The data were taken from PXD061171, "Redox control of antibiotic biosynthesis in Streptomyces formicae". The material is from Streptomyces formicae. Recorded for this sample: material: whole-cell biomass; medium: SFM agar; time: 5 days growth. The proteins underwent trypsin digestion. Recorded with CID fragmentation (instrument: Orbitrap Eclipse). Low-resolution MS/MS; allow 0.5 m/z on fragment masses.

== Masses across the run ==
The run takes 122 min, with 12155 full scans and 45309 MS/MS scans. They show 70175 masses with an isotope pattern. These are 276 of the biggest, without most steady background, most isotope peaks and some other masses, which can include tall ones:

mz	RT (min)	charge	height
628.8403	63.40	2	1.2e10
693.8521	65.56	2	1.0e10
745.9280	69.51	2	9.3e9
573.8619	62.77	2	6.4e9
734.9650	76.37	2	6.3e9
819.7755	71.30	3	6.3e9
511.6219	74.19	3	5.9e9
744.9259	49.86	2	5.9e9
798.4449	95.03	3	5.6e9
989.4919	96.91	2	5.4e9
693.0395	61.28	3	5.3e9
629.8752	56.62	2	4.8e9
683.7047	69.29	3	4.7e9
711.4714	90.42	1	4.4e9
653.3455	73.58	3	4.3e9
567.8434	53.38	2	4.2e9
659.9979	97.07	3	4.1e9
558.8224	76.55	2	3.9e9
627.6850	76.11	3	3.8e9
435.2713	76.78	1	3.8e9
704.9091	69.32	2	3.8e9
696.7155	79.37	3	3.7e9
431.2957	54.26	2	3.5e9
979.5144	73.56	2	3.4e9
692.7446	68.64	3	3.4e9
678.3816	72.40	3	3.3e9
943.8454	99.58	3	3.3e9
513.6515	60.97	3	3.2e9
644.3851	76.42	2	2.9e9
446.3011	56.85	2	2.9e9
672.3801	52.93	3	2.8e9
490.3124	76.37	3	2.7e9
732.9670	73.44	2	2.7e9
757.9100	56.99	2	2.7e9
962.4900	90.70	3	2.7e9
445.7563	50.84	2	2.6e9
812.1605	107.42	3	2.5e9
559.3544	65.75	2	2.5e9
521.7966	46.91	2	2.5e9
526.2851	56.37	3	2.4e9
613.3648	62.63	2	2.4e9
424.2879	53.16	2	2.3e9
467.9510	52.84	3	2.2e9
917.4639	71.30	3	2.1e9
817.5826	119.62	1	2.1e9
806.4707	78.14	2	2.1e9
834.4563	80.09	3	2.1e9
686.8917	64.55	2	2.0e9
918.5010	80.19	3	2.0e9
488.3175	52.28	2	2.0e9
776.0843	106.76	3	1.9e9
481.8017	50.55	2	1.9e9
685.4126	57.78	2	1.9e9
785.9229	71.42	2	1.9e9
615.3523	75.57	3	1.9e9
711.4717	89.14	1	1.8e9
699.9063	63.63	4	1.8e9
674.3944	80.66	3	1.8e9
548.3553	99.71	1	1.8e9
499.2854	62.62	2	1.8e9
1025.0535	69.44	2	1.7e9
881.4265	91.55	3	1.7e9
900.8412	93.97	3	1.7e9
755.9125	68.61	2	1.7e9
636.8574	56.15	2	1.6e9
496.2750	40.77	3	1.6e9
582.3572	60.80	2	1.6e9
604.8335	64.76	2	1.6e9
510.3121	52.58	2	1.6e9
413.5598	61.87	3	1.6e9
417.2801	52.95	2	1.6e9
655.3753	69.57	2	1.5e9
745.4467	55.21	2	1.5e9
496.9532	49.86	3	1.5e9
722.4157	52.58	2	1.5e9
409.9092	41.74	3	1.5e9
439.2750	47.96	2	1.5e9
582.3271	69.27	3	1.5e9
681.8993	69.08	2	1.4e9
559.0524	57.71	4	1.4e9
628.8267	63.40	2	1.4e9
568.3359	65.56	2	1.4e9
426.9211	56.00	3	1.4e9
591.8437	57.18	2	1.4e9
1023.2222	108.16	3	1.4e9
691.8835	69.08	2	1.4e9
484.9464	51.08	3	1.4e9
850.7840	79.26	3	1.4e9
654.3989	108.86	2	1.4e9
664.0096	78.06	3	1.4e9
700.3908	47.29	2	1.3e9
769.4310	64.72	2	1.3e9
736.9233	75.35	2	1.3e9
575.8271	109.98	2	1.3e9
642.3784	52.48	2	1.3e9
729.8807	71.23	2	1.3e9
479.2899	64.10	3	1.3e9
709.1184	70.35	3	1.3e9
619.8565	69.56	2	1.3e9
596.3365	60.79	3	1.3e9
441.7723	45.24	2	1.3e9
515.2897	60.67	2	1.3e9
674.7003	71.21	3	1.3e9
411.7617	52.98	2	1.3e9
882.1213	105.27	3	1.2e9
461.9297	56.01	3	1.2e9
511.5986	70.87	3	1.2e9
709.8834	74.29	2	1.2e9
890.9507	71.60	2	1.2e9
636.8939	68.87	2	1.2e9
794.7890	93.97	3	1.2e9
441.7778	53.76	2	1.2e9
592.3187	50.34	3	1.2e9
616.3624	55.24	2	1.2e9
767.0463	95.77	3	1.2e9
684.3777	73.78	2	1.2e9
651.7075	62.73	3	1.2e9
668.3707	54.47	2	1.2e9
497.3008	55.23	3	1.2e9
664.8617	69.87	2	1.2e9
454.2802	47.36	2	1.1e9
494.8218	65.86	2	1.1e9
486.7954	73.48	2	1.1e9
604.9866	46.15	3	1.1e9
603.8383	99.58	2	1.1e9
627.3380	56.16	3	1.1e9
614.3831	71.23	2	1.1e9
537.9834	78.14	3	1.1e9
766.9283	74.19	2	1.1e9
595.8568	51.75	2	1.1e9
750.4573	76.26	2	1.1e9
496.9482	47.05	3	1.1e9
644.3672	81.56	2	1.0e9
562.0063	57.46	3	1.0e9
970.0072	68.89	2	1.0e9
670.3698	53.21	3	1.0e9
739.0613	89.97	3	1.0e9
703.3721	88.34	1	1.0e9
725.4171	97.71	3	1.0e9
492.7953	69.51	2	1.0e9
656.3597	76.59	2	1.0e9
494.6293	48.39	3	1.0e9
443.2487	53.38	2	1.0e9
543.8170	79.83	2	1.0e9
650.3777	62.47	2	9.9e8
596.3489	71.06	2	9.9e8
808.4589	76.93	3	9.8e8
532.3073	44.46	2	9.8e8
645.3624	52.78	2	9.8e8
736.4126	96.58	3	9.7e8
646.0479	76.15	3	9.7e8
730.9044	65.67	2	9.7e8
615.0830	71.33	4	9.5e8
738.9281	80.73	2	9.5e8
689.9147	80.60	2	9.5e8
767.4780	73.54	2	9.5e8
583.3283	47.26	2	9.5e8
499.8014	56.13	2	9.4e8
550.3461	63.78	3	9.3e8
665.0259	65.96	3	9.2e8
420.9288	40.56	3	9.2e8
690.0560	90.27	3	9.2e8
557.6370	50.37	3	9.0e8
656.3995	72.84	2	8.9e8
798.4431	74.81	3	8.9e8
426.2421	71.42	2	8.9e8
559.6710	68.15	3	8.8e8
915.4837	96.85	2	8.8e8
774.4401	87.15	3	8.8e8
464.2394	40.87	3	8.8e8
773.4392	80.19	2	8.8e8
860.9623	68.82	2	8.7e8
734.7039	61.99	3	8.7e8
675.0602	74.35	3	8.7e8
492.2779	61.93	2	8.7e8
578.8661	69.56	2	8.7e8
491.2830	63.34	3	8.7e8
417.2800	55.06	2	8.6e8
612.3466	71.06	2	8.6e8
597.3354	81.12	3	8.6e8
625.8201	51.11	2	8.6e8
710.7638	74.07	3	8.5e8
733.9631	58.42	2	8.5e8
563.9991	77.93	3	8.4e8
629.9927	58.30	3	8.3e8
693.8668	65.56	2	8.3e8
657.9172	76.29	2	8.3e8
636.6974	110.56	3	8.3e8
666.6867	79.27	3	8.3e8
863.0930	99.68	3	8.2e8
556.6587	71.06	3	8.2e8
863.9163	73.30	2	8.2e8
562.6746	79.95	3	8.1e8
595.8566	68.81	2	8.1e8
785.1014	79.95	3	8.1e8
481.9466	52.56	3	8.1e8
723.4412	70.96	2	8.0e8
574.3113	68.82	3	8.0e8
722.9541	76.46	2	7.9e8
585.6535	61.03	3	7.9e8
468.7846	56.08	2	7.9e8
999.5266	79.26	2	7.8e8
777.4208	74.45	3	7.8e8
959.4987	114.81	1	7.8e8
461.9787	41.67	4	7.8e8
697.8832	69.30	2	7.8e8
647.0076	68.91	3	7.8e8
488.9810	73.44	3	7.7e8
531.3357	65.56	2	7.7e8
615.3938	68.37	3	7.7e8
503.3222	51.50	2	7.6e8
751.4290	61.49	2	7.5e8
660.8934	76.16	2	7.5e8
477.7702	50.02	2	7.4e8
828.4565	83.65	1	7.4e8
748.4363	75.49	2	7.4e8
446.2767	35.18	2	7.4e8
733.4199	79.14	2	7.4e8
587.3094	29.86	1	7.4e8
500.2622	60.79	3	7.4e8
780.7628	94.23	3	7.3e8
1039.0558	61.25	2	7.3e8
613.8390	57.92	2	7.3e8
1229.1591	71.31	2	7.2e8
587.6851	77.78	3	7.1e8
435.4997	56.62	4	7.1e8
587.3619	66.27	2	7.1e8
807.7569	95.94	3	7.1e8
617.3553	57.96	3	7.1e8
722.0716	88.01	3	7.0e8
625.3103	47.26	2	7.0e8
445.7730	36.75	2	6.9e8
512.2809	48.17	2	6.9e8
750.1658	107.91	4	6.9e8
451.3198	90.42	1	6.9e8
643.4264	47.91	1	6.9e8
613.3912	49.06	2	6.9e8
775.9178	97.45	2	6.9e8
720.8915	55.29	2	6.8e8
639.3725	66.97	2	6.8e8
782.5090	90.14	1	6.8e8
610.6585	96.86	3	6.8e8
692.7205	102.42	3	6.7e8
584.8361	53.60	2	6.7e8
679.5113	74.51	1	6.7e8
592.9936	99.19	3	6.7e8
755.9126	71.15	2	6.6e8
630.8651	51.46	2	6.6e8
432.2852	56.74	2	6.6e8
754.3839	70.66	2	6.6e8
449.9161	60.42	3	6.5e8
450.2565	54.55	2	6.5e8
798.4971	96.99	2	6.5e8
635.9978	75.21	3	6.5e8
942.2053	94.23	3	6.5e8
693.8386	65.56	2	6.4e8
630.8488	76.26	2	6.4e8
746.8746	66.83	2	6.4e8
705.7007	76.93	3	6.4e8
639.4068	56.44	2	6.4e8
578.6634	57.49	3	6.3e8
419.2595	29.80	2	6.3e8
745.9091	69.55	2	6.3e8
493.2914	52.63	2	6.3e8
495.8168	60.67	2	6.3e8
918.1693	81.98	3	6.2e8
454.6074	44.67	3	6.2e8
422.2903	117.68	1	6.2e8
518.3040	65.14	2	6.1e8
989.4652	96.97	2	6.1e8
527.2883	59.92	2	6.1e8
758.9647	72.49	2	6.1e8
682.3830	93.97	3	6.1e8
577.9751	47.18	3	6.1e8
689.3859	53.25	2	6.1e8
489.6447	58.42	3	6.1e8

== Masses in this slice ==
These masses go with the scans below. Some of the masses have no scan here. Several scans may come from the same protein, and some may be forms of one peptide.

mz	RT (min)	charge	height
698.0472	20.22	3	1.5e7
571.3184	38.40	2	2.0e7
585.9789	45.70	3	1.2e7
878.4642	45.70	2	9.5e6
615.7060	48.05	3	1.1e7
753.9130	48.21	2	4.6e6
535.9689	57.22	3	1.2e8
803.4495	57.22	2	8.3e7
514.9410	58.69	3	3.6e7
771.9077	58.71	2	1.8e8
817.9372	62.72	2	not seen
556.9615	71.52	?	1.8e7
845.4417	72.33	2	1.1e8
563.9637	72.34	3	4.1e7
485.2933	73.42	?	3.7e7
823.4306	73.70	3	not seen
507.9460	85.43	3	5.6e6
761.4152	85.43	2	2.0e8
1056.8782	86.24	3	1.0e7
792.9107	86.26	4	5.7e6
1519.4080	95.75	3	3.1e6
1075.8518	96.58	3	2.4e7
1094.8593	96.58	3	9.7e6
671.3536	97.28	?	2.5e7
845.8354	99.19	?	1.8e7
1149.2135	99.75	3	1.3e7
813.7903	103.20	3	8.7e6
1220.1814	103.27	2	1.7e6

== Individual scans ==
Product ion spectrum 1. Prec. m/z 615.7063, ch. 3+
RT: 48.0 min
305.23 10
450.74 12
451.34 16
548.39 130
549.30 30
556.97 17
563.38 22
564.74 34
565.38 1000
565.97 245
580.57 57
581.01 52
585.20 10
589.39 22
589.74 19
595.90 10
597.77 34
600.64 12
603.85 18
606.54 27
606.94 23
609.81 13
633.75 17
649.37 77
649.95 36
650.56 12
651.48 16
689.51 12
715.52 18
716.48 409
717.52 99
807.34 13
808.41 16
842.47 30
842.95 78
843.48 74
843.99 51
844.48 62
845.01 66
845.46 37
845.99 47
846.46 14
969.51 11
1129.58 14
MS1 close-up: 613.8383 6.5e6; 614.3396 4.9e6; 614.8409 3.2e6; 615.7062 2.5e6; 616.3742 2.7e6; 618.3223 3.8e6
Proposed peptide: (+304.21)-YK(+304.21)NDPAPK(+304.21) [high, 99%]
From: Glutamate-binding protein of ABC transporter system (KY5_5909c, A0A291QHD0)
Fragment ions: [(548.39, "y2"), (549.30, "y2 isotope"), (565.38, "b4++"), (649.37, "b6++"), (716.48, "y4"), (717.52, "y4 isotope")]

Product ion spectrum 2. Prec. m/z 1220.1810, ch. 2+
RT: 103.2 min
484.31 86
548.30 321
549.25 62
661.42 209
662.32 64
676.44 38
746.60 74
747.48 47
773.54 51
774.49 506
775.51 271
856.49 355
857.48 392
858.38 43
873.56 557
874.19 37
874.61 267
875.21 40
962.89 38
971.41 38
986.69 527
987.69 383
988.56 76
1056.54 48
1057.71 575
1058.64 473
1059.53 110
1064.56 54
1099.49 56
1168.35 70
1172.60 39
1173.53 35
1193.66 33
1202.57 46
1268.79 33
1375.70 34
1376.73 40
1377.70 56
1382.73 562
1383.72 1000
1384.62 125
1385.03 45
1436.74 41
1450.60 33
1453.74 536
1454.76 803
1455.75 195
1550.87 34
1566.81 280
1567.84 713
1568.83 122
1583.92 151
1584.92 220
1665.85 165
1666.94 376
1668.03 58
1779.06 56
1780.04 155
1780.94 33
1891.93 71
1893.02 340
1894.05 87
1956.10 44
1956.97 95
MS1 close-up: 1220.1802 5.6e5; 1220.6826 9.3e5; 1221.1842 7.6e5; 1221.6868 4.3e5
Proposed peptide: (+304.21)-GADLLVIAPLNSDGWEPVLR [high, 99%]
From: Ribose ABC transport system, periplasmic ribose-binding protein RbsB (KY5_7372c, A0A291QKP0)
Fragment ions: [(484.31, "y4"), (548.30, "b3"), (549.25, "b3 isotope"), (661.42, "b4"), (662.32, "b4 isotope"), (746.60, "a5"), (774.49, "b5"), (775.51, "b5 isotope"), (856.49, "y7"), (873.56, "b6"), (971.41, "y8"), (986.69, "b7"), (987.69, "b7 isotope"), (1057.71, "b8"), (1172.60, "y10"), (1173.53, "y10 isotope"), (1268.79, "y11-NH3"), (1382.73, "y12"), (1436.74, "y13-NH3"), (1453.74, "y13"), (1566.81, "y14"), (1583.92, "b13"), (1665.85, "y15"), (1779.06, "y16"), (1956.10, "b16")]

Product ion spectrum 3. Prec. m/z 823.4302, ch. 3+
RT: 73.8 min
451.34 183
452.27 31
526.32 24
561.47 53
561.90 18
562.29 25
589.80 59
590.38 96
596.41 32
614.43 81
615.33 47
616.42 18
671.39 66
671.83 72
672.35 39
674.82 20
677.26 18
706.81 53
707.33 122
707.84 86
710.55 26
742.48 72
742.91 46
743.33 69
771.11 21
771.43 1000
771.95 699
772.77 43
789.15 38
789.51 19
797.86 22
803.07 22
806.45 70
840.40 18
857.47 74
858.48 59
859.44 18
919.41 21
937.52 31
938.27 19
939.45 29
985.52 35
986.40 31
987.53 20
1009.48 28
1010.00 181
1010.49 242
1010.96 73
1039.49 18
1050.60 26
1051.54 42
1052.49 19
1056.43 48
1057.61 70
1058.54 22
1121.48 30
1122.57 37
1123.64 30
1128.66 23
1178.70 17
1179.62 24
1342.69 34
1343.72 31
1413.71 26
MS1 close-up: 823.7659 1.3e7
Proposed peptide: (+304.21)-TTDDSILAGYAAQDQYK(+304.21) [fairly high, 90%]
From: Glutamate-binding protein of ABC transporter system (KY5_5909c, A0A291QHD0)
Fragment ions: [(451.34, "y1"), (452.27, "y1 isotope"), (561.47, "b8++"), (589.80, "b9++"), (596.41, "y2-H2O"), (614.43, "y2"), (671.39, "b10++"), (707.33, "b11++"), (742.48, "y3"), (857.47, "y4"), (937.52, "b6"), (985.52, "y5"), (1009.48, "b16++"), (1050.60, "b7"), (1178.70, "b9")]

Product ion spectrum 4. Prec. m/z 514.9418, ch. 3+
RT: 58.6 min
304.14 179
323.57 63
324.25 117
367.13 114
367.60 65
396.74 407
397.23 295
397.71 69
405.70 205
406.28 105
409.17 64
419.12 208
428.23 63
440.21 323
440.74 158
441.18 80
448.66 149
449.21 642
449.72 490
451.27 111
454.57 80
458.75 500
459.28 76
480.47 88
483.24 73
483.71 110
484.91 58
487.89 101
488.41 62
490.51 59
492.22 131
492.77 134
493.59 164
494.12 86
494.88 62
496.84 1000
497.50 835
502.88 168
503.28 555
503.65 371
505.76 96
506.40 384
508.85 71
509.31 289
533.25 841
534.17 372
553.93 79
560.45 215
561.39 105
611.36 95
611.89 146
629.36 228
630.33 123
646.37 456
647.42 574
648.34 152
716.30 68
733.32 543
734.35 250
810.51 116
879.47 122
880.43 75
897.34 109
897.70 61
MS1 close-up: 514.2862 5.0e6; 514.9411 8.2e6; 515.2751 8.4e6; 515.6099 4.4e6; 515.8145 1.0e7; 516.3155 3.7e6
Proposed peptide: (+304.21)-IAASYSINDER [high, 99%]
From: Glutamate-binding protein of ABC transporter system (KY5_5909c, A0A291QHD0)
Fragment ions: [(304.14, "y2"), (367.13, "y6++"), (396.74, "b5-H2O++"), (405.70, "b5++"), (419.12, "y3"), (448.66, "y7++"), (449.72, "b6++"), (483.24, "y8-H2O++"), (492.22, "y8++"), (496.84, "b7-H2O++"), (505.76, "b7++"), (533.25, "y4"), (534.17, "y4 isotope"), (553.93, "b8-H2O++"), (560.45, "b3"), (561.39, "b3 isotope"), (611.36, "b9-H2O++"), (629.36, "b4-H2O"), (630.33, "b4-H2O isotope"), (646.37, "y5"), (647.42, "b4"), (648.34, "b4 isotope"), (716.30, "y6-NH3"), (733.32, "y6"), (734.35, "y6 isotope"), (810.51, "b5"), (879.47, "b6-H2O or y7-NH3")]

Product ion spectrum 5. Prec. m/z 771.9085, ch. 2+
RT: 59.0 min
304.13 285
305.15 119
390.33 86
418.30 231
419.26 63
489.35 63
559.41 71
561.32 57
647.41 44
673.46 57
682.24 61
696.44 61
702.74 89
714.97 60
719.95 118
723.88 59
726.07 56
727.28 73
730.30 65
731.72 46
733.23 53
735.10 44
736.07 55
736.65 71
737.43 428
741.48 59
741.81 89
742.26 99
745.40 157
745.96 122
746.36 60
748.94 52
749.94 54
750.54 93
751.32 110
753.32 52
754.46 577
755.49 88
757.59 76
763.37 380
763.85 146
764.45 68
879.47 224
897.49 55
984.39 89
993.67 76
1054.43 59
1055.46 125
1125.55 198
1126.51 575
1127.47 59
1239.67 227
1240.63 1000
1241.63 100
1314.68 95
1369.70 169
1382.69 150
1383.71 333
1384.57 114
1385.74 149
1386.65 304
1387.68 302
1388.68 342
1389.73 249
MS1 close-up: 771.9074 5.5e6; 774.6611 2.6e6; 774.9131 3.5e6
Same neutral mass as scan 4, in a different charge state and at about the same time. The peaks in common include scan 4's b4, y2 and y6.
Proposed peptide: (+304.21)-IAASYSINDER [high, 99%]
From: Glutamate-binding protein of ABC transporter system (KY5_5909c, A0A291QHD0)
Fragment ions: [(304.13, "y2"), (390.33, "a1"), (418.30, "b1"), (489.35, "b2"), (647.41, "b4"), (733.23, "y6"), (763.37, "precursor-H2O++"), (879.47, "b6-H2O or y7-NH3"), (897.49, "b6"), (1054.43, "y9"), (1125.55, "y10"), (1239.67, "b9")]

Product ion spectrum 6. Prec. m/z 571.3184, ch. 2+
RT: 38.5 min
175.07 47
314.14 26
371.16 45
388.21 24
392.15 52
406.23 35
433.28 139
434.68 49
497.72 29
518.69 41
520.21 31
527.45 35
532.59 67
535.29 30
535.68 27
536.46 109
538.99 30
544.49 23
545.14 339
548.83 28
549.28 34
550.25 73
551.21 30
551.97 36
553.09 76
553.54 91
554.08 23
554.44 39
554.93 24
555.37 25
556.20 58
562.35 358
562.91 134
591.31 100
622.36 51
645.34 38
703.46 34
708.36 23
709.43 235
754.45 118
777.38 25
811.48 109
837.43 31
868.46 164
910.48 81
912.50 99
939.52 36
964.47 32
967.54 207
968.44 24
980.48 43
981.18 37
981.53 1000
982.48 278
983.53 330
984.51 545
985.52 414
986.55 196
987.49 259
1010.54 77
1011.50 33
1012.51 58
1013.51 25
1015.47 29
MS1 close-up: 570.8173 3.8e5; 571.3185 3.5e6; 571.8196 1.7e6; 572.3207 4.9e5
Proposed peptide: (+304.21)-QSAYGGVR [high, 99%]
From: histidine kinase (KY5_1430c, A0A291Q4I7)
Fragment ions: [(175.07, "y1"), (314.14, "y3-NH3"), (371.16, "y4-NH3"), (388.21, "y4"), (433.28, "b1"), (562.35, "precursor-H2O++"), (591.31, "b3"), (622.36, "y6"), (709.43, "y7"), (754.45, "b4"), (811.48, "b5"), (868.46, "b6"), (939.52, "a7"), (967.54, "b7"), (968.44, "b7 isotope")]

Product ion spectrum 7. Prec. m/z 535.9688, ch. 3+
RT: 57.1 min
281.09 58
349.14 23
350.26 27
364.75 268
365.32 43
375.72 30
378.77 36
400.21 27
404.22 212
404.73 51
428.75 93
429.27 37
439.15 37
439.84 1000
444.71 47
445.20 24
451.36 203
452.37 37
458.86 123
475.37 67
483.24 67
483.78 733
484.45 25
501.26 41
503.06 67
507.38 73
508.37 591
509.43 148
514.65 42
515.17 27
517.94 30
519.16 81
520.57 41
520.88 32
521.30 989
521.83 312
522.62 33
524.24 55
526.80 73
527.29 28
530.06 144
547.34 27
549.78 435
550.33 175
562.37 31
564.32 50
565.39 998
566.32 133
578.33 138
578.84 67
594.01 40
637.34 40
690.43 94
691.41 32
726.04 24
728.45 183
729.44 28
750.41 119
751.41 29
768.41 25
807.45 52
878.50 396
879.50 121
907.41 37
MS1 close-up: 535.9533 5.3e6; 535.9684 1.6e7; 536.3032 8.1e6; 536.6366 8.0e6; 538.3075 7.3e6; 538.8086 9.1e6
Proposed peptide: (+304.21)-TC(+57.02)AIGAYGGK(+304.21) [high, 99%]
From: Ribose ABC transport system, periplasmic ribose-binding protein RbsB (KY5_7372c, A0A291QKP0)
Fragment ions: [(364.75, "y4++"), (404.22, "b5++"), (428.75, "y6++"), (439.84, "b6++"), (451.36, "y1"), (452.37, "y1 isotope"), (508.37, "y2"), (509.43, "y2 isotope"), (520.88, "y8++"), (530.06, "precursor-H2O+++"), (547.34, "y3-H2O"), (549.78, "b8++"), (565.39, "y3"), (578.33, "b9++"), (637.34, "b3"), (728.45, "y4"), (729.44, "y4 isotope"), (750.41, "b4"), (751.41, "b4 isotope"), (807.45, "b5"), (878.50, "b6"), (879.50, "b6 isotope")]

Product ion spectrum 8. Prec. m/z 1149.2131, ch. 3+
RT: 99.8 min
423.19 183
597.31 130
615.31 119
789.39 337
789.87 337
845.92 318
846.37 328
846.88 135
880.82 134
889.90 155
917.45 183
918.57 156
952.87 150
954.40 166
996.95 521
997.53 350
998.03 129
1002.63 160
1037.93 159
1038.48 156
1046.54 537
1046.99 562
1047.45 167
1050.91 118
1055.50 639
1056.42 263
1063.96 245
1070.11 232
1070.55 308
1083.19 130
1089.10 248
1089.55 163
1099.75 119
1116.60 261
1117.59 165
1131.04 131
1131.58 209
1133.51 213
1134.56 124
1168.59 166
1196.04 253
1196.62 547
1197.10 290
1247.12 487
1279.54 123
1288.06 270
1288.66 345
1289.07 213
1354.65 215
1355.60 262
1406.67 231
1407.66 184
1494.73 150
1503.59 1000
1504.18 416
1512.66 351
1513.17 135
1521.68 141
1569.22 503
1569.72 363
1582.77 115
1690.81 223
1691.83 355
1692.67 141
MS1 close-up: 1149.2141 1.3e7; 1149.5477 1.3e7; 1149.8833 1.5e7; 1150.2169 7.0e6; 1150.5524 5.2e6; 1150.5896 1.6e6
Proposed peptide: (+304.21)-QYGTYSEC(+57.02)INGLSSGAVDALTTDDSILAGY [fairly high, 90%]
From: Glutamate-binding protein of ABC transporter system (KY5_5909c, A0A291QHD0)
Fragment ions: [(423.19, "y4"), (917.45, "b5"), (954.40, "y9"), (996.95, "b16++"), (1046.99, "b17++"), (1055.50, "y10"), (1056.42, "y10 isotope"), (1116.60, "b7-NH3"), (1117.59, "b7-NH3 isotope"), (1133.51, "b7"), (1134.56, "b7 isotope"), (1168.59, "y11"), (1196.04, "b20++"), (1354.65, "y13"), (1406.67, "b9"), (1407.66, "b9 isotope"), (1503.59, "b26-H2O++ or b10-NH3"), (1512.66, "b26++"), (1569.22, "b27++"), (1690.81, "b12")]

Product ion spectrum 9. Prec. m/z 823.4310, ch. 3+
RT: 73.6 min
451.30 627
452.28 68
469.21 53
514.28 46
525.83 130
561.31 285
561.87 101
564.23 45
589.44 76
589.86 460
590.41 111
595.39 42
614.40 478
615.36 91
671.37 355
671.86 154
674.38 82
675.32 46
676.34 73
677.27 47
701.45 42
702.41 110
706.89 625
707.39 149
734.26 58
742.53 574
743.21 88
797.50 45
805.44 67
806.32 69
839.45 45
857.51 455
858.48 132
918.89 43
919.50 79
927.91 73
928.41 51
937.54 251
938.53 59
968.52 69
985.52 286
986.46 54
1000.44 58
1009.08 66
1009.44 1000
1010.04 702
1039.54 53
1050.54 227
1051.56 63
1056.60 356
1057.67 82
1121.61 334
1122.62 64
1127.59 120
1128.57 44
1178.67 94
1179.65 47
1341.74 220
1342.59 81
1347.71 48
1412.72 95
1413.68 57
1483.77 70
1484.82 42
The same precursor as scan 3 and at about the same time. Shared peaks include that scan's b9++, b10++, b11++, b16++, y1, y2, y4 and y5.
Proposed peptide: (+304.21)-TTDDSILAGYAAQDQYK(+304.21) [high, 99%]
From: Glutamate-binding protein of ABC transporter system (KY5_5909c, A0A291QHD0)
Fragment ions: [(451.30, "y1"), (452.28, "y1 isotope"), (525.83, "b7++"), (561.31, "b8++"), (589.86, "b9++"), (614.40, "y2"), (615.36, "y2 isotope"), (671.37, "b10++"), (674.38, "y9++"), (706.89, "b11++"), (742.53, "y3 or b12++"), (797.50, "b13-H2O++"), (839.45, "y4-H2O"), (857.51, "y4"), (858.48, "y4 isotope"), (927.91, "b15++"), (937.54, "b6"), (938.53, "b6 isotope"), (968.52, "y5-NH3"), (985.52, "y5"), (986.46, "y5 isotope"), (1009.44, "b16++"), (1039.54, "y6-NH3"), (1050.54, "b7"), (1051.56, "b7 isotope"), (1056.60, "y6"), (1057.67, "y6 isotope"), (1121.61, "b8"), (1122.62, "b8 isotope"), (1127.59, "y7"), (1128.57, "y7 isotope"), (1178.67, "b9"), (1179.65, "b9 isotope"), (1341.74, "b10"), (1342.59, "b10 isotope"), (1347.71, "y9"), (1412.72, "b11"), (1413.68, "b11 isotope"), (1483.77, "b12"), (1484.82, "b12 isotope")]

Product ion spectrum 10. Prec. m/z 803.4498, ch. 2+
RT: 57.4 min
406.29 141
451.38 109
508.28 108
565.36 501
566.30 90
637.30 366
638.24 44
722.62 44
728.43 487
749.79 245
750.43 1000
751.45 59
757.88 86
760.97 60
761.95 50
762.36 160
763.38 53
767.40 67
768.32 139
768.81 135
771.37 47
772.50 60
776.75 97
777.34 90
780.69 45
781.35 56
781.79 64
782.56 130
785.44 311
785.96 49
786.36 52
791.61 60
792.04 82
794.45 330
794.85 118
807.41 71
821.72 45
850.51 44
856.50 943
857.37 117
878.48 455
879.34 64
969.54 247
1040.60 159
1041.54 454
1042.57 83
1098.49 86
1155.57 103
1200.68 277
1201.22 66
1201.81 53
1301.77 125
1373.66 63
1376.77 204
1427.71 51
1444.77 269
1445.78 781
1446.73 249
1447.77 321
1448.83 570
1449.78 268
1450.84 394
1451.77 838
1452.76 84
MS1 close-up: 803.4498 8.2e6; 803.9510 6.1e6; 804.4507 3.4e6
Same neutral mass as scan 7, at another charge and at about the same time. Shared peaks include scan 7's b3, b4, b5, b6, y1, y2, y3 and y4.
Proposed peptide: (+304.21)-TC(+57.02)AIGAYGGK(+304.21) [high, 99%]
From: Ribose ABC transport system, periplasmic ribose-binding protein RbsB (KY5_7372c, A0A291QKP0)
Fragment ions: [(406.29, "b1"), (451.38, "y1"), (508.28, "y2"), (565.36, "y3"), (566.30, "b2"), (637.30, "b3"), (638.24, "b3 isotope"), (728.43, "y4"), (750.43, "b4"), (751.45, "b4 isotope"), (794.45, "precursor-H2O++"), (807.41, "b5"), (850.51, "a6"), (856.50, "y6"), (857.37, "y6 isotope"), (878.48, "b6"), (879.34, "b6 isotope"), (969.54, "y7"), (1040.60, "y8"), (1041.54, "b7"), (1042.57, "b7 isotope"), (1098.49, "b8"), (1155.57, "b9"), (1200.68, "y9")]

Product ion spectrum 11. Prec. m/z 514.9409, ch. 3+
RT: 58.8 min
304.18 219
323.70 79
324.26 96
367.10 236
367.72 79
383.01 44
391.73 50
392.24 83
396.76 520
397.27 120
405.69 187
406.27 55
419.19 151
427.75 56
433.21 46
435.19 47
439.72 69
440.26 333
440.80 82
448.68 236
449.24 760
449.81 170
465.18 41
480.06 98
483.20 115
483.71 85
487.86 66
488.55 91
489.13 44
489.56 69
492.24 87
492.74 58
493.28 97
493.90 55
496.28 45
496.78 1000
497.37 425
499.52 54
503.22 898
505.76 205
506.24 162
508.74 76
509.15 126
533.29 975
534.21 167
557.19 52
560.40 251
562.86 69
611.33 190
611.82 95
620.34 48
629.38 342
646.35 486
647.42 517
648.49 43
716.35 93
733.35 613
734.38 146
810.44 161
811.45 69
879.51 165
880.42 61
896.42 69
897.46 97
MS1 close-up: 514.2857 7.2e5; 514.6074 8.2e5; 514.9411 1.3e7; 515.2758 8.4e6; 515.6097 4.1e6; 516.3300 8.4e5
Same neutral mass as scan 5, at another charge and at about the same time. The peaks in common include that scan's b4, b6, y2 and y6.
Proposed peptide: (+304.21)-IAASYSINDER [high, 99%]
From: Glutamate-binding protein of ABC transporter system (KY5_5909c, A0A291QHD0)
Fragment ions: [(304.18, "y2"), (323.70, "y5++"), (367.10, "y6++"), (396.76, "b5-H2O++"), (405.69, "b5++"), (419.19, "y3"), (448.68, "y7++"), (492.24, "y8++"), (496.78, "b7-H2O++"), (505.76, "b7++"), (509.15, "precursor-H2O+++"), (533.29, "y4"), (534.21, "y4 isotope"), (560.40, "b3"), (562.86, "b8++"), (611.33, "b9-H2O++"), (620.34, "b9++"), (629.38, "b4-H2O"), (646.35, "y5"), (647.42, "b4"), (648.49, "b4 isotope"), (716.35, "y6-NH3"), (733.35, "y6"), (734.38, "y6 isotope"), (810.44, "b5"), (811.45, "b5 isotope"), (879.51, "b6-H2O"), (880.42, "b6-H2O isotope"), (896.42, "y7"), (897.46, "b6")]

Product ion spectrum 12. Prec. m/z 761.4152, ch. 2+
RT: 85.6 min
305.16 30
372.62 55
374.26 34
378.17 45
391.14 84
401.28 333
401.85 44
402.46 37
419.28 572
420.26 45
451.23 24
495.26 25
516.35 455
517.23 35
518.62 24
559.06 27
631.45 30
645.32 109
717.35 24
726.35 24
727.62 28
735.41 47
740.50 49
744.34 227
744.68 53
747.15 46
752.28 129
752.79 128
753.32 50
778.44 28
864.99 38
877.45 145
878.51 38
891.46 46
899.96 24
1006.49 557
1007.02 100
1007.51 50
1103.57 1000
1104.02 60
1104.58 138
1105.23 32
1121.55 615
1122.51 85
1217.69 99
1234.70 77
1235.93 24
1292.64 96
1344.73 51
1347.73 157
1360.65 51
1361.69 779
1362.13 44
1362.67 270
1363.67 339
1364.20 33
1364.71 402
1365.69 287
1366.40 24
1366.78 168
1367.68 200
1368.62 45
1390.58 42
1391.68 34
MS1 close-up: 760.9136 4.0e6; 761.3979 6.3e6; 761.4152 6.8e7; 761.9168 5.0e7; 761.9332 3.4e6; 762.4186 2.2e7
Proposed peptide: (+304.21)-NPEVFDDLLR [high, 99%]
From: histidine kinase (KY5_1430c, A0A291Q4I7)
Fragment ions: [(391.14, "a1"), (401.28, "y3"), (419.28, "b1"), (420.26, "b1 isotope"), (516.35, "y4 or b2"), (631.45, "y5"), (645.32, "b3"), (726.35, "b4-H2O"), (744.34, "b4"), (752.28, "precursor-H2O++"), (778.44, "y6"), (877.45, "y7"), (878.51, "y7 isotope"), (891.46, "b5"), (1006.49, "y8"), (1103.57, "y9"), (1121.55, "b7"), (1122.51, "b7 isotope"), (1217.69, "b8-NH3"), (1234.70, "b8"), (1347.73, "b9")]

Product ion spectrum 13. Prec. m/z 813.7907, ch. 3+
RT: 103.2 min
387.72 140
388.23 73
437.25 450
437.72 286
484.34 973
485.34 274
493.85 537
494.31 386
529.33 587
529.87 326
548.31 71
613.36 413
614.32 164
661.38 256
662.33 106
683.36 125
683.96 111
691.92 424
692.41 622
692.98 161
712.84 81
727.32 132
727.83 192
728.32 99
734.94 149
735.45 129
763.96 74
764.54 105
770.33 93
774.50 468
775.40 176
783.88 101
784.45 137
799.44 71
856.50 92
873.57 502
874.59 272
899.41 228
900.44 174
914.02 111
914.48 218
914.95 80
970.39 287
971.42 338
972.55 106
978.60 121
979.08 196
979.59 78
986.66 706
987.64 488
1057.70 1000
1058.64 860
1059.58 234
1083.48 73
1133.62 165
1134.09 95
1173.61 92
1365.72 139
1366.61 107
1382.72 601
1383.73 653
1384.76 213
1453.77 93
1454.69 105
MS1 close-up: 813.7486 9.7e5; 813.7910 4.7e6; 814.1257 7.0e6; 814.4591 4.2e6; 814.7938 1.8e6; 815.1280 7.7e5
Same neutral mass as scan 2, at another charge and at about the same time. The peaks in common include that scan's b6, b7, b8, y4, y7, y8, y12 and y13.
Proposed peptide: (+304.21)-GADLLVIAPLNSDGWEPVLR [high, 99%]
From: Ribose ABC transport system, periplasmic ribose-binding protein RbsB (KY5_7372c, A0A291QKP0)
Fragment ions: [(388.23, "b5++"), (484.34, "y4"), (485.34, "y4 isotope"), (493.85, "b7++"), (548.31, "b3"), (613.36, "y5"), (614.32, "y5 isotope"), (661.38, "b4"), (662.33, "b4 isotope"), (727.83, "y13++"), (734.94, "b12++"), (774.50, "b5"), (775.40, "b5 isotope"), (799.44, "y6"), (856.50, "y7"), (873.57, "b6"), (874.59, "b6 isotope"), (914.48, "b15++"), (971.42, "y8"), (972.55, "y8 isotope"), (978.60, "b16++"), (986.66, "b7"), (987.64, "b7 isotope"), (1057.70, "b8"), (1133.62, "b19++"), (1365.72, "y12-NH3"), (1366.61, "y12-NH3 isotope"), (1382.72, "y12"), (1383.73, "y12 isotope"), (1453.77, "y13"), (1454.69, "y13 isotope")]

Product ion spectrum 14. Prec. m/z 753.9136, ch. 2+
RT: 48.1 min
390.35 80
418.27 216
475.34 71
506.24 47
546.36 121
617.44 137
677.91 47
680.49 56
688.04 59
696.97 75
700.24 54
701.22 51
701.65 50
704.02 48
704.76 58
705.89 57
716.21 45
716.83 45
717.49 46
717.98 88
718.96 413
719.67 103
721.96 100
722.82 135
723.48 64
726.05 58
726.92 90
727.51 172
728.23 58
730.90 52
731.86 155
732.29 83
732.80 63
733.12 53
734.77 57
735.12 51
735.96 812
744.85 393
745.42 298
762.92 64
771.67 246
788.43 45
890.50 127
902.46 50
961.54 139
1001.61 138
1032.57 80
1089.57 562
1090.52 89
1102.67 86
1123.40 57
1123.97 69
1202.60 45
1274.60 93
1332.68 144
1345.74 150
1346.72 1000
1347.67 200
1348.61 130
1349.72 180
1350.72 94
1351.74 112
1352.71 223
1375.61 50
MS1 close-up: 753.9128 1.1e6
Proposed peptide: (+304.21)-LGAAGNNVTTER [high, 99%]
From: Ribose ABC transport system, periplasmic ribose-binding protein RbsB (KY5_7372c, A0A291QKP0)
Fragment ions: [(390.35, "a1"), (418.27, "b1"), (475.34, "b2"), (506.24, "y4"), (546.36, "b3"), (617.44, "b4"), (744.85, "precursor-H2O++"), (788.43, "b6"), (890.50, "y8"), (902.46, "b7"), (961.54, "y9"), (1001.61, "b8"), (1032.57, "y10"), (1089.57, "y11"), (1090.52, "y11 isotope"), (1102.67, "b9"), (1332.68, "b11")]

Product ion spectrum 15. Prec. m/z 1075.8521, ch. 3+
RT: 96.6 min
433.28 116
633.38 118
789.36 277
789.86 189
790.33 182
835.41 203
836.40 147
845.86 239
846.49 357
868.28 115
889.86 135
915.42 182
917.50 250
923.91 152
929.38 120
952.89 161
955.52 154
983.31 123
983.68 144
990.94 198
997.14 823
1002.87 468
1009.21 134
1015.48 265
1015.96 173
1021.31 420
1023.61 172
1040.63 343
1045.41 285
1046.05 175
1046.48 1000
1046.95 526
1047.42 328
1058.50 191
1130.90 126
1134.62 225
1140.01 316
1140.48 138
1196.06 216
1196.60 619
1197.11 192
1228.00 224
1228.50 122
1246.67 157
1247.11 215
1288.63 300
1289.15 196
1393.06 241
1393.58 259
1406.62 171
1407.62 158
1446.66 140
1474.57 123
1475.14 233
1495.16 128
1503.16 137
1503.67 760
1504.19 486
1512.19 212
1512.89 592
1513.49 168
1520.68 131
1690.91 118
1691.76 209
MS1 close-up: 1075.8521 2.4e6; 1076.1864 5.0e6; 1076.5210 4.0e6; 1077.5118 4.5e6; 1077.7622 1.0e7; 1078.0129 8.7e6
Against scan 8, this peptide measures about 220.08 Da lighter. Shared peaks include that scan's b5, b9, b12, b16++, b20++ and b26++. Moved by the same mass: scan 8's y10 to 835.41 (y8 here), y13 to 1134.62 (y11 here).
Proposed peptide: (+304.21)-QYGTYSEC(+57.02)INGLSSGAVDALTTDDSILA [fairly high, 90%]
From: Glutamate-binding protein of ABC transporter system (KY5_5909c, A0A291QHD0)
Fragment ions: [(433.28, "b1"), (633.38, "y6"), (835.41, "y8"), (917.50, "b5"), (923.91, "b14-H2O++"), (997.14, "b16++"), (1046.48, "b17++"), (1134.62, "y11"), (1140.01, "b19++"), (1196.06, "b20++"), (1246.67, "b21++"), (1406.62, "b9"), (1407.62, "b9 isotope"), (1446.66, "b25-H2O++"), (1503.16, "b26-H2O++"), (1512.19, "b26++"), (1520.68, "b10"), (1690.91, "b12")]

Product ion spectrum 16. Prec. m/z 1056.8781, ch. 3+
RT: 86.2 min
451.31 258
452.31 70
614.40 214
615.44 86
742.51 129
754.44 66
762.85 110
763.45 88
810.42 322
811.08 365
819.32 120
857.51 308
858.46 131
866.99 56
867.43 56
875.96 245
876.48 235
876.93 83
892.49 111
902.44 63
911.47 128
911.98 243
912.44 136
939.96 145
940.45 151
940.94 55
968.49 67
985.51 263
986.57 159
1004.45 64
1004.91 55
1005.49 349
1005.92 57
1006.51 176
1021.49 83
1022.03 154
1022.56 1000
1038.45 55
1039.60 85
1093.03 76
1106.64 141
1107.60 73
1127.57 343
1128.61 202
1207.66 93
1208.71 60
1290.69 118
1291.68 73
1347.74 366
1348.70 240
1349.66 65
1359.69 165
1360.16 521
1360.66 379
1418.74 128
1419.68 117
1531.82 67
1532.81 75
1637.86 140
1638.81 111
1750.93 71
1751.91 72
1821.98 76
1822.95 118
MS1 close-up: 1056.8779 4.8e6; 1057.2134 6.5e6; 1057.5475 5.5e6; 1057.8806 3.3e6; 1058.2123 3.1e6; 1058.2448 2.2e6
Against scan 9, this peptide measures about 700.34 Da heavier. The peaks in common include scan 9's y1, y2, y4, y5, y7 and y9. Moved by the same mass, divided by the ion's charge: scan 9's b6 to 1637.86 (b14 here), b7 to 1750.93 (b15 here), b7++ to 875.96 (b15++ here), b8 to 1821.98 (b16 here), b8++ to 911.47 (b16++ here).
Proposed peptide: (+304.21)-SSGAVDALTTDDSILAGYAAQDQYK(+304.21) [high, 99%]
From: Glutamate-binding protein of ABC transporter system (KY5_5909c, A0A291QHD0)
Fragment ions: [(451.31, "y1"), (452.31, "y1 isotope"), (614.40, "y2"), (615.44, "y2 isotope"), (742.51, "y3"), (762.85, "b13++"), (810.42, "b14-H2O++"), (819.32, "b14++"), (857.51, "y4"), (858.46, "y4 isotope"), (875.96, "b15++"), (892.49, "b7"), (902.44, "b16-H2O++"), (911.47, "b16++"), (940.45, "b17++"), (968.49, "y5-NH3"), (985.51, "y5"), (986.57, "y5 isotope"), (1005.49, "b8"), (1021.49, "b18++"), (1039.60, "y6-NH3"), (1093.03, "b20++"), (1106.64, "b9"), (1107.60, "b9 isotope"), (1127.57, "y7"), (1128.61, "y7 isotope"), (1207.66, "b10"), (1208.71, "b10 isotope"), (1290.69, "y8"), (1291.68, "y8 isotope"), (1347.74, "y9"), (1348.70, "y9 isotope"), (1359.69, "b24++"), (1418.74, "y10"), (1419.68, "y10 isotope"), (1531.82, "y11"), (1532.81, "y11 isotope"), (1637.86, "b14"), (1638.81, "b14 isotope"), (1750.93, "b15"), (1751.91, "b15 isotope"), (1821.98, "b16")]

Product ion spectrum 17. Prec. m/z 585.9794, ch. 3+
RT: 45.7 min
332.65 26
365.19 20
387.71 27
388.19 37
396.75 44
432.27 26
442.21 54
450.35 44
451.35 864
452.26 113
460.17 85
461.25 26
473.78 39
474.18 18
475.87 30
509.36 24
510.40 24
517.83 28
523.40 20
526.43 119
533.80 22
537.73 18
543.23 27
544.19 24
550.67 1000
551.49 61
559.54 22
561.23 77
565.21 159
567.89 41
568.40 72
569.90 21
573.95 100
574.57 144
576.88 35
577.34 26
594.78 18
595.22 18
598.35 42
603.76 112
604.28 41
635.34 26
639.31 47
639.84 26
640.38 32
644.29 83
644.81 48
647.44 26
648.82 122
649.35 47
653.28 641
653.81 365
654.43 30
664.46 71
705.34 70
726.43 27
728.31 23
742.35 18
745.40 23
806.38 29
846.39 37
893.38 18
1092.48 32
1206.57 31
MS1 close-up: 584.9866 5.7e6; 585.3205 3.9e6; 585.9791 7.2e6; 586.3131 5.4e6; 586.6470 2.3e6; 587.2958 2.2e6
Proposed peptide: LC(+57.02)SVTGSTSAQNVK(+304.21) [high, 99%]
From: Glutamate-binding protein of ABC transporter system (KY5_5909c, A0A291QHD0)
Fragment ions: [(396.75, "y4++"), (442.21, "b4-H2O"), (451.35, "y1"), (452.26, "y1 isotope"), (460.17, "b4"), (461.25, "b4 isotope"), (526.43, "y7++"), (543.23, "b5-H2O"), (561.23, "b5"), (569.90, "y8++"), (598.35, "y9++"), (603.76, "b12++"), (644.29, "b13-H2O++"), (647.44, "y3-NH3"), (648.82, "y10++"), (653.28, "b13++"), (664.46, "y3"), (705.34, "b7"), (806.38, "b8"), (893.38, "b9"), (1092.48, "b11"), (1206.57, "b12")]

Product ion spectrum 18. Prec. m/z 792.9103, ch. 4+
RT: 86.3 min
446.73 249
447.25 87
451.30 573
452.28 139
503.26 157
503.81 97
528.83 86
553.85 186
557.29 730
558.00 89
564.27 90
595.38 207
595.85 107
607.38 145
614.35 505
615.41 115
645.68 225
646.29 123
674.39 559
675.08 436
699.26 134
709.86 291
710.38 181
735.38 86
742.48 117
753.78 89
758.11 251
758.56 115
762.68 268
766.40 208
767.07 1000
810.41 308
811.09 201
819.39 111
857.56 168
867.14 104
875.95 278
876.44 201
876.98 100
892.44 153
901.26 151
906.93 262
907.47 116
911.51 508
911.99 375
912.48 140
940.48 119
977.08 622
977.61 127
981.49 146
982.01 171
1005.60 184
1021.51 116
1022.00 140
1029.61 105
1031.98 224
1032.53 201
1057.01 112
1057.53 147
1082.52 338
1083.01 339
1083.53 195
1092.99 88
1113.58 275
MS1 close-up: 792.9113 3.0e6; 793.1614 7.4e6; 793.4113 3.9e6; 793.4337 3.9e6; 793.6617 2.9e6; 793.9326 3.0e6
Same neutral mass as scan 16, at another charge and at about the same time. Recurring here: that scan's b14++, b15++, b16++, b18++, y1, y2, y3 and y4.
Proposed peptide: (+304.21)-SSGAVDALTTDDSILAGYAAQDQYK(+304.21) [high, 99%]
From: Glutamate-binding protein of ABC transporter system (KY5_5909c, A0A291QHD0)
Fragment ions: [(451.30, "y1"), (452.28, "y1 isotope"), (607.38, "b4"), (614.35, "y2"), (615.41, "y2 isotope"), (674.39, "y9++"), (742.48, "y3"), (810.41, "b14-H2O++"), (819.39, "b14++"), (857.56, "y4"), (875.95, "b15++"), (892.44, "b7"), (911.51, "b16++"), (981.49, "y15++"), (1005.60, "b8"), (1021.51, "b18++"), (1031.98, "y16++"), (1057.01, "b19++"), (1083.01, "y17++")]

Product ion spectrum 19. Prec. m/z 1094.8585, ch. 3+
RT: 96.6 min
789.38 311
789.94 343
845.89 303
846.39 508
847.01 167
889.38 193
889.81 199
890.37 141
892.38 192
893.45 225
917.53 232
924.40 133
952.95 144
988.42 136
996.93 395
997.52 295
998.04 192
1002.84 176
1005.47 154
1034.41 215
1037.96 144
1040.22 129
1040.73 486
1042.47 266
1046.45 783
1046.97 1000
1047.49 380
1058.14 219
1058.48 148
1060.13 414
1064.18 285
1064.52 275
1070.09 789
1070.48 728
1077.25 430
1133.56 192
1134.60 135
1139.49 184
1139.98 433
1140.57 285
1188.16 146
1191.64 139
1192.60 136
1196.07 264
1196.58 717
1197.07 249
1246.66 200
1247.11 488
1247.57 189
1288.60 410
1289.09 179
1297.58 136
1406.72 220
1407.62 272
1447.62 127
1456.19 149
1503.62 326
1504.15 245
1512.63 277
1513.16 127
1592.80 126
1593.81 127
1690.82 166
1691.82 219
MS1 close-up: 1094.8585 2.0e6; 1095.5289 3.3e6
Compared with scan 15, this peptide measures about 57.02 Da heavier. The two peak together, so the shorter may have broken off the longer in the ion source. Recurring here: that scan's b5, b9, b12, b16++, b17++, b19++, b20++ and b21++. Moved by the same mass: that scan's y8 to 892.38 (y9 here), y11 to 1191.64 (y12 here).
Proposed peptide: (+304.21)-QYGTYSEC(+57.02)INGLSSGAVDALTTDDSILAG [fairly high, 90%]
From: Glutamate-binding protein of ABC transporter system (KY5_5909c, A0A291QHD0)
Fragment ions: [(892.38, "y9"), (917.53, "b5"), (996.93, "b16++"), (1005.47, "y10"), (1046.97, "b17++"), (1058.48, "y11-H2O"), (1133.56, "b7"), (1134.60, "b7 isotope"), (1139.98, "b19++"), (1191.64, "y12"), (1196.07, "b20++"), (1246.66, "b21++"), (1297.58, "b22++"), (1406.72, "b9"), (1592.80, "y17"), (1593.81, "y17 isotope"), (1690.82, "b12")]

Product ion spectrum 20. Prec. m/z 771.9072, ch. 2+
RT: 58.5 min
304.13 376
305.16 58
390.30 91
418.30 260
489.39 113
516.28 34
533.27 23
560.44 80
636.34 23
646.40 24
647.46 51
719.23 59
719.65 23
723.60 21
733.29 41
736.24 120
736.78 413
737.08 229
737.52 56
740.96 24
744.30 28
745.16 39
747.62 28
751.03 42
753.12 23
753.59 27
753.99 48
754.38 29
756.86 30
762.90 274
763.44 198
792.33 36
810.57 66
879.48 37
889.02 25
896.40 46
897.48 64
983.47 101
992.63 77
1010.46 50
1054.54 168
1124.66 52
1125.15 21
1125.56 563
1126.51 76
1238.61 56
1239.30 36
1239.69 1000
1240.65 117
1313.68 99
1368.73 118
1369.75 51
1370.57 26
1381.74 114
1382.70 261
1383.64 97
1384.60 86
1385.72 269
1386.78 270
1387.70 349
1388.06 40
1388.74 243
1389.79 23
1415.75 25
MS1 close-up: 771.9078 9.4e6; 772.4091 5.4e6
The same neutral mass as scan 11, in a different charge state and at about the same time. The peaks in common include that scan's b4, b5, b6, y2, y4, y5, y6 and y7.
Proposed peptide: (+304.21)-IAASYSINDER [high, 99%]
From: Glutamate-binding protein of ABC transporter system (KY5_5909c, A0A291QHD0)
Fragment ions: [(304.13, "y2"), (390.30, "a1"), (418.30, "b1"), (489.39, "b2"), (516.28, "y4-NH3"), (533.27, "y4"), (560.44, "b3"), (646.40, "y5"), (647.46, "b4"), (733.29, "y6"), (762.90, "precursor-H2O++"), (810.57, "b5"), (896.40, "y7"), (897.48, "b6"), (983.47, "y8"), (992.63, "b7-H2O"), (1054.54, "y9"), (1124.66, "b8"), (1125.56, "y10"), (1126.51, "y10 isotope"), (1239.69, "b9"), (1240.65, "b9 isotope"), (1368.73, "b10"), (1369.75, "b10 isotope")]

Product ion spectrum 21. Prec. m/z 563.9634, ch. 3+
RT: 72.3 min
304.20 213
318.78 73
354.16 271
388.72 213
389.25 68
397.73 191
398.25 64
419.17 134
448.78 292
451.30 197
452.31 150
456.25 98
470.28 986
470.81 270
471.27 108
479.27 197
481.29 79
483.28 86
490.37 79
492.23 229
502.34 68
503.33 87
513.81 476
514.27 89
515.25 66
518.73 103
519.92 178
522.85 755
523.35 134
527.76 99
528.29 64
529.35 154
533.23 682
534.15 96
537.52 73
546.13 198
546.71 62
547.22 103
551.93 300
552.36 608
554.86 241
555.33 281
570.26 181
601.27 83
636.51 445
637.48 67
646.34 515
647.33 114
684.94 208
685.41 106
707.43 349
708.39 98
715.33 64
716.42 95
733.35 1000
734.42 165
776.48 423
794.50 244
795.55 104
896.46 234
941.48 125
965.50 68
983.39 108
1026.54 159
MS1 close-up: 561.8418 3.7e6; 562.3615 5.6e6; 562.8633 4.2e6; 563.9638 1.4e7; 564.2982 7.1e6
Relative to scan 4, this peptide measures about 147.06 Da heavier. Shared peaks include that scan's y2, y3, y4, y5, y6, y7++ and y8++. Shifted by that mass, divided by the ion's charge: scan 4's b3 to 707.43 (b4 here), b4 to 794.50 (b5 here), b5++ to 479.27 (b6++ here), b6++ to 522.85 (b7++ here).
Proposed peptide: (+304.21)-FIAASYSINDER [high, 99%]
From: Glutamate-binding protein of ABC transporter system (KY5_5909c, A0A291QHD0)
Fragment ions: [(304.20, "y2"), (318.78, "b3++"), (419.17, "y3"), (448.78, "y7++"), (470.28, "b6-H2O++"), (479.27, "b6++"), (492.23, "y8++"), (513.81, "b7-H2O++"), (522.85, "b7++"), (527.76, "y9++"), (533.23, "y4"), (534.15, "y4 isotope"), (537.52, "a2"), (636.51, "b9++ or b3"), (646.34, "y5"), (647.33, "y5 isotope"), (684.94, "b10-H2O++"), (707.43, "b4"), (708.39, "b4 isotope"), (715.33, "y6-H2O"), (733.35, "y6"), (734.42, "y6 isotope"), (776.48, "b5-H2O"), (794.50, "b5"), (795.55, "b5 isotope"), (896.46, "y7"), (965.50, "y8-H2O"), (983.39, "y8"), (1026.54, "b7-H2O")]

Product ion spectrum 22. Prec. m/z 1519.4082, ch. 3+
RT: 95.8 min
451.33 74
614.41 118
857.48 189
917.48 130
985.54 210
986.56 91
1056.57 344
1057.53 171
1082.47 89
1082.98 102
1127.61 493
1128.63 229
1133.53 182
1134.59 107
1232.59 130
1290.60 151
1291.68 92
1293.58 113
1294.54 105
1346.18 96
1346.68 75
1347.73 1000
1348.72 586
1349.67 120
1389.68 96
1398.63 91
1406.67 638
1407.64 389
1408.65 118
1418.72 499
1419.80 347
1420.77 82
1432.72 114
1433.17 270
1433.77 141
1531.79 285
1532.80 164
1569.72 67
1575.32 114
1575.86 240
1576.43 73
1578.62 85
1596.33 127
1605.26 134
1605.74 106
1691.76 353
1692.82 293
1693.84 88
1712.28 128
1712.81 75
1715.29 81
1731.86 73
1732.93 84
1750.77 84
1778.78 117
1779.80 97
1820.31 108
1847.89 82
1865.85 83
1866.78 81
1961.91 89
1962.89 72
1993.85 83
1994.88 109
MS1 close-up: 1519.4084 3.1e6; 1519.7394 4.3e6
Proposed peptide: (+304.21)-QYGTYSEC(+57.02)IN(+0.98)GLSSGAVDALTTDDSILAGYAAQDQYK(+304.21) picked at isotope +1 [fairly high, 90%]
From: Glutamate-binding protein of ABC transporter system (KY5_5909c, A0A291QHD0)
Fragment ions: [(451.33, "y1"), (614.41, "y2"), (857.48, "y4"), (917.48, "b5"), (985.54, "y5"), (986.56, "y5 isotope"), (1056.57, "y6"), (1057.53, "y6 isotope"), (1082.47, "y17++"), (1127.61, "y7"), (1128.63, "y7 isotope"), (1133.53, "b7"), (1134.59, "b7 isotope"), (1232.59, "y20++"), (1290.60, "y8"), (1291.68, "y8 isotope"), (1293.58, "b8"), (1294.54, "b8 isotope"), (1346.18, "y23++ or b23-H2O++"), (1347.73, "y9"), (1348.72, "y9 isotope"), (1389.68, "b9-NH3 or y24++"), (1406.67, "b9"), (1407.64, "b9 isotope"), (1418.72, "y10"), (1419.80, "y10 isotope"), (1433.17, "y25++"), (1531.79, "y11"), (1532.80, "y11 isotope"), (1569.72, "b27++"), (1575.32, "y28++"), (1578.62, "b11"), (1605.26, "b28++"), (1691.76, "b12"), (1692.82, "b12 isotope"), (1712.28, "y30++"), (1715.29, "b30++"), (1731.86, "y13"), (1732.93, "y13 isotope"), (1750.77, "b31++ or a13"), (1778.78, "b13"), (1779.80, "b13 isotope"), (1820.31, "y32++"), (1847.89, "b14-H2O"), (1865.85, "b14"), (1866.78, "b14 isotope"), (1961.91, "y15"), (1962.89, "y15 isotope"), (1993.85, "b16"), (1994.88, "b16 isotope")]

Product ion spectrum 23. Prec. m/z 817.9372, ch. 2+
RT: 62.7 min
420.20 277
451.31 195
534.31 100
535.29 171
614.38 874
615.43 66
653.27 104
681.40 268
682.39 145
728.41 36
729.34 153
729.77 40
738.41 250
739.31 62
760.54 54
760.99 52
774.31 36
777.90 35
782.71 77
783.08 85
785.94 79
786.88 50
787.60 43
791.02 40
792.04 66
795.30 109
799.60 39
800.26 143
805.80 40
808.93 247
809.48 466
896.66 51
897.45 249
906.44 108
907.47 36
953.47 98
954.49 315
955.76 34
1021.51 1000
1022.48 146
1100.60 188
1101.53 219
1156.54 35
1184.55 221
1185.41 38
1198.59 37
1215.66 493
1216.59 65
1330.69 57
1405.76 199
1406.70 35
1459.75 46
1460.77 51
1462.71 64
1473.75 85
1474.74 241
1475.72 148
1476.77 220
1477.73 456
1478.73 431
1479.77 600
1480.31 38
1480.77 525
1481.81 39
Proposed peptide: (+304.21)-DNFGPAN(+0.98)YK(+304.21) [high, 98%]
From: Glutamate-binding protein of ABC transporter system (KY5_5909c, A0A291QHD0)
Fragment ions: [(420.20, "b1"), (451.31, "y1"), (534.31, "b2"), (614.38, "y2"), (615.43, "y2 isotope"), (653.27, "a3"), (681.40, "b3"), (682.39, "b3 isotope"), (729.34, "y3"), (738.41, "b4"), (739.31, "b4 isotope"), (808.93, "precursor-H2O++"), (897.45, "y5"), (906.44, "b6"), (907.47, "b6 isotope"), (954.49, "y6"), (1021.51, "b7"), (1022.48, "b7 isotope"), (1101.53, "y7"), (1156.54, "a8"), (1184.55, "b8"), (1185.41, "b8 isotope"), (1198.59, "y8-NH3"), (1215.66, "y8"), (1216.59, "y8 isotope")]

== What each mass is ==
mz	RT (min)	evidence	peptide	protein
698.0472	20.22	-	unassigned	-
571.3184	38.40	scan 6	(+304.21)-QSAYGGVR	histidine kinase (A0A291Q4I7)
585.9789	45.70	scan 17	LC(+57.02)SVTGSTSAQNVK(+304.21)	Glutamate-binding protein of ABC transporter system (A0A291QHD0)
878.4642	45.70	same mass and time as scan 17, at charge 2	LC(+57.02)SVTGSTSAQNVK(+304.21)	Glutamate-binding protein of ABC transporter system (A0A291QHD0)
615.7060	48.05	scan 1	(+304.21)-YK(+304.21)NDPAPK(+304.21)	Glutamate-binding protein of ABC transporter system (A0A291QHD0)
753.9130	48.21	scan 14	(+304.21)-LGAAGNNVTTER	Ribose ABC transport system, periplasmic ribose-binding protein RbsB (A0A291QKP0)
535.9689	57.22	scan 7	(+304.21)-TC(+57.02)AIGAYGGK(+304.21)	Ribose ABC transport system, periplasmic ribose-binding protein RbsB (A0A291QKP0)
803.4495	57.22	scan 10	(+304.21)-TC(+57.02)AIGAYGGK(+304.21)	Ribose ABC transport system, periplasmic ribose-binding protein RbsB (A0A291QKP0)
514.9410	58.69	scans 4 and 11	(+304.21)-IAASYSINDER	Glutamate-binding protein of ABC transporter system (A0A291QHD0)
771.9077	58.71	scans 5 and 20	(+304.21)-IAASYSINDER	Glutamate-binding protein of ABC transporter system (A0A291QHD0)
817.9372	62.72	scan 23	(+304.21)-DNFGPAN(+0.98)YK(+304.21)	Glutamate-binding protein of ABC transporter system (A0A291QHD0)
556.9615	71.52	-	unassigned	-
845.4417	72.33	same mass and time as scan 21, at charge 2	(+304.21)-FIAASYSINDER	Glutamate-binding protein of ABC transporter system (A0A291QHD0)
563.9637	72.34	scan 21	(+304.21)-FIAASYSINDER	Glutamate-binding protein of ABC transporter system (A0A291QHD0)
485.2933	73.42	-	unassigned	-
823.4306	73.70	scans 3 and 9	(+304.21)-TTDDSILAGYAAQDQYK(+304.21)	Glutamate-binding protein of ABC transporter system (A0A291QHD0)
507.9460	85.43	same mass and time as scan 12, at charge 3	(+304.21)-NPEVFDDLLR	histidine kinase (A0A291Q4I7)
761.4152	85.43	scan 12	(+304.21)-NPEVFDDLLR	histidine kinase (A0A291Q4I7)
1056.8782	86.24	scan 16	(+304.21)-SSGAVDALTTDDSILAGYAAQDQYK(+304.21)	Glutamate-binding protein of ABC transporter system (A0A291QHD0)
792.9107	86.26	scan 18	(+304.21)-SSGAVDALTTDDSILAGYAAQDQYK(+304.21)	Glutamate-binding protein of ABC transporter system (A0A291QHD0)
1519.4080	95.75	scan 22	(+304.21)-QYGTYSEC(+57.02)IN(+0.98)GLSSGAVDALTTDDSILAGYAAQDQYK(+304.21) picked at isotope +1	Glutamate-binding protein of ABC transporter system (A0A291QHD0)
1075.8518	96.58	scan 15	(+304.21)-QYGTYSEC(+57.02)INGLSSGAVDALTTDDSILA	Glutamate-binding protein of ABC transporter system (A0A291QHD0)
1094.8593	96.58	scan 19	(+304.21)-QYGTYSEC(+57.02)INGLSSGAVDALTTDDSILAG	Glutamate-binding protein of ABC transporter system (A0A291QHD0)
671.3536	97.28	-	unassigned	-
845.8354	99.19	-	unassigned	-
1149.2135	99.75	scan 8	(+304.21)-QYGTYSEC(+57.02)INGLSSGAVDALTTDDSILAGY	Glutamate-binding protein of ABC transporter system (A0A291QHD0)
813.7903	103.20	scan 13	(+304.21)-GADLLVIAPLNSDGWEPVLR	Ribose ABC transport system, periplasmic ribose-binding protein RbsB (A0A291QKP0)
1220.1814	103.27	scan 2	(+304.21)-GADLLVIAPLNSDGWEPVLR	Ribose ABC transport system, periplasmic ribose-binding protein RbsB (A0A291QKP0)

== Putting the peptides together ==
- Scans 1, 3, 4, 5, 8, 9, 11, 15, 16, 17, 18, 19, 20, 21, 22 and 23: 11 peptides of Glutamate-binding protein of ABC transporter system (KY5_5909c, A0A291QHD0). These scans cover residues 101-112, 148-161, 172-208 and 257-271 of its 277 residues.
- Scans 2, 7, 10, 13 and 14: 3 peptides of Ribose ABC transport system, periplasmic ribose-binding protein RbsB (KY5_7372c, A0A291QKP0). These scans cover residues 57-66, 129-148 and 205-216 of its 359 residues.
- Scans 6 and 12: 2 peptides of histidine kinase (KY5_1430c, A0A291Q4I7). These scans cover residues 190-199 and 360-367 of its 541 residues.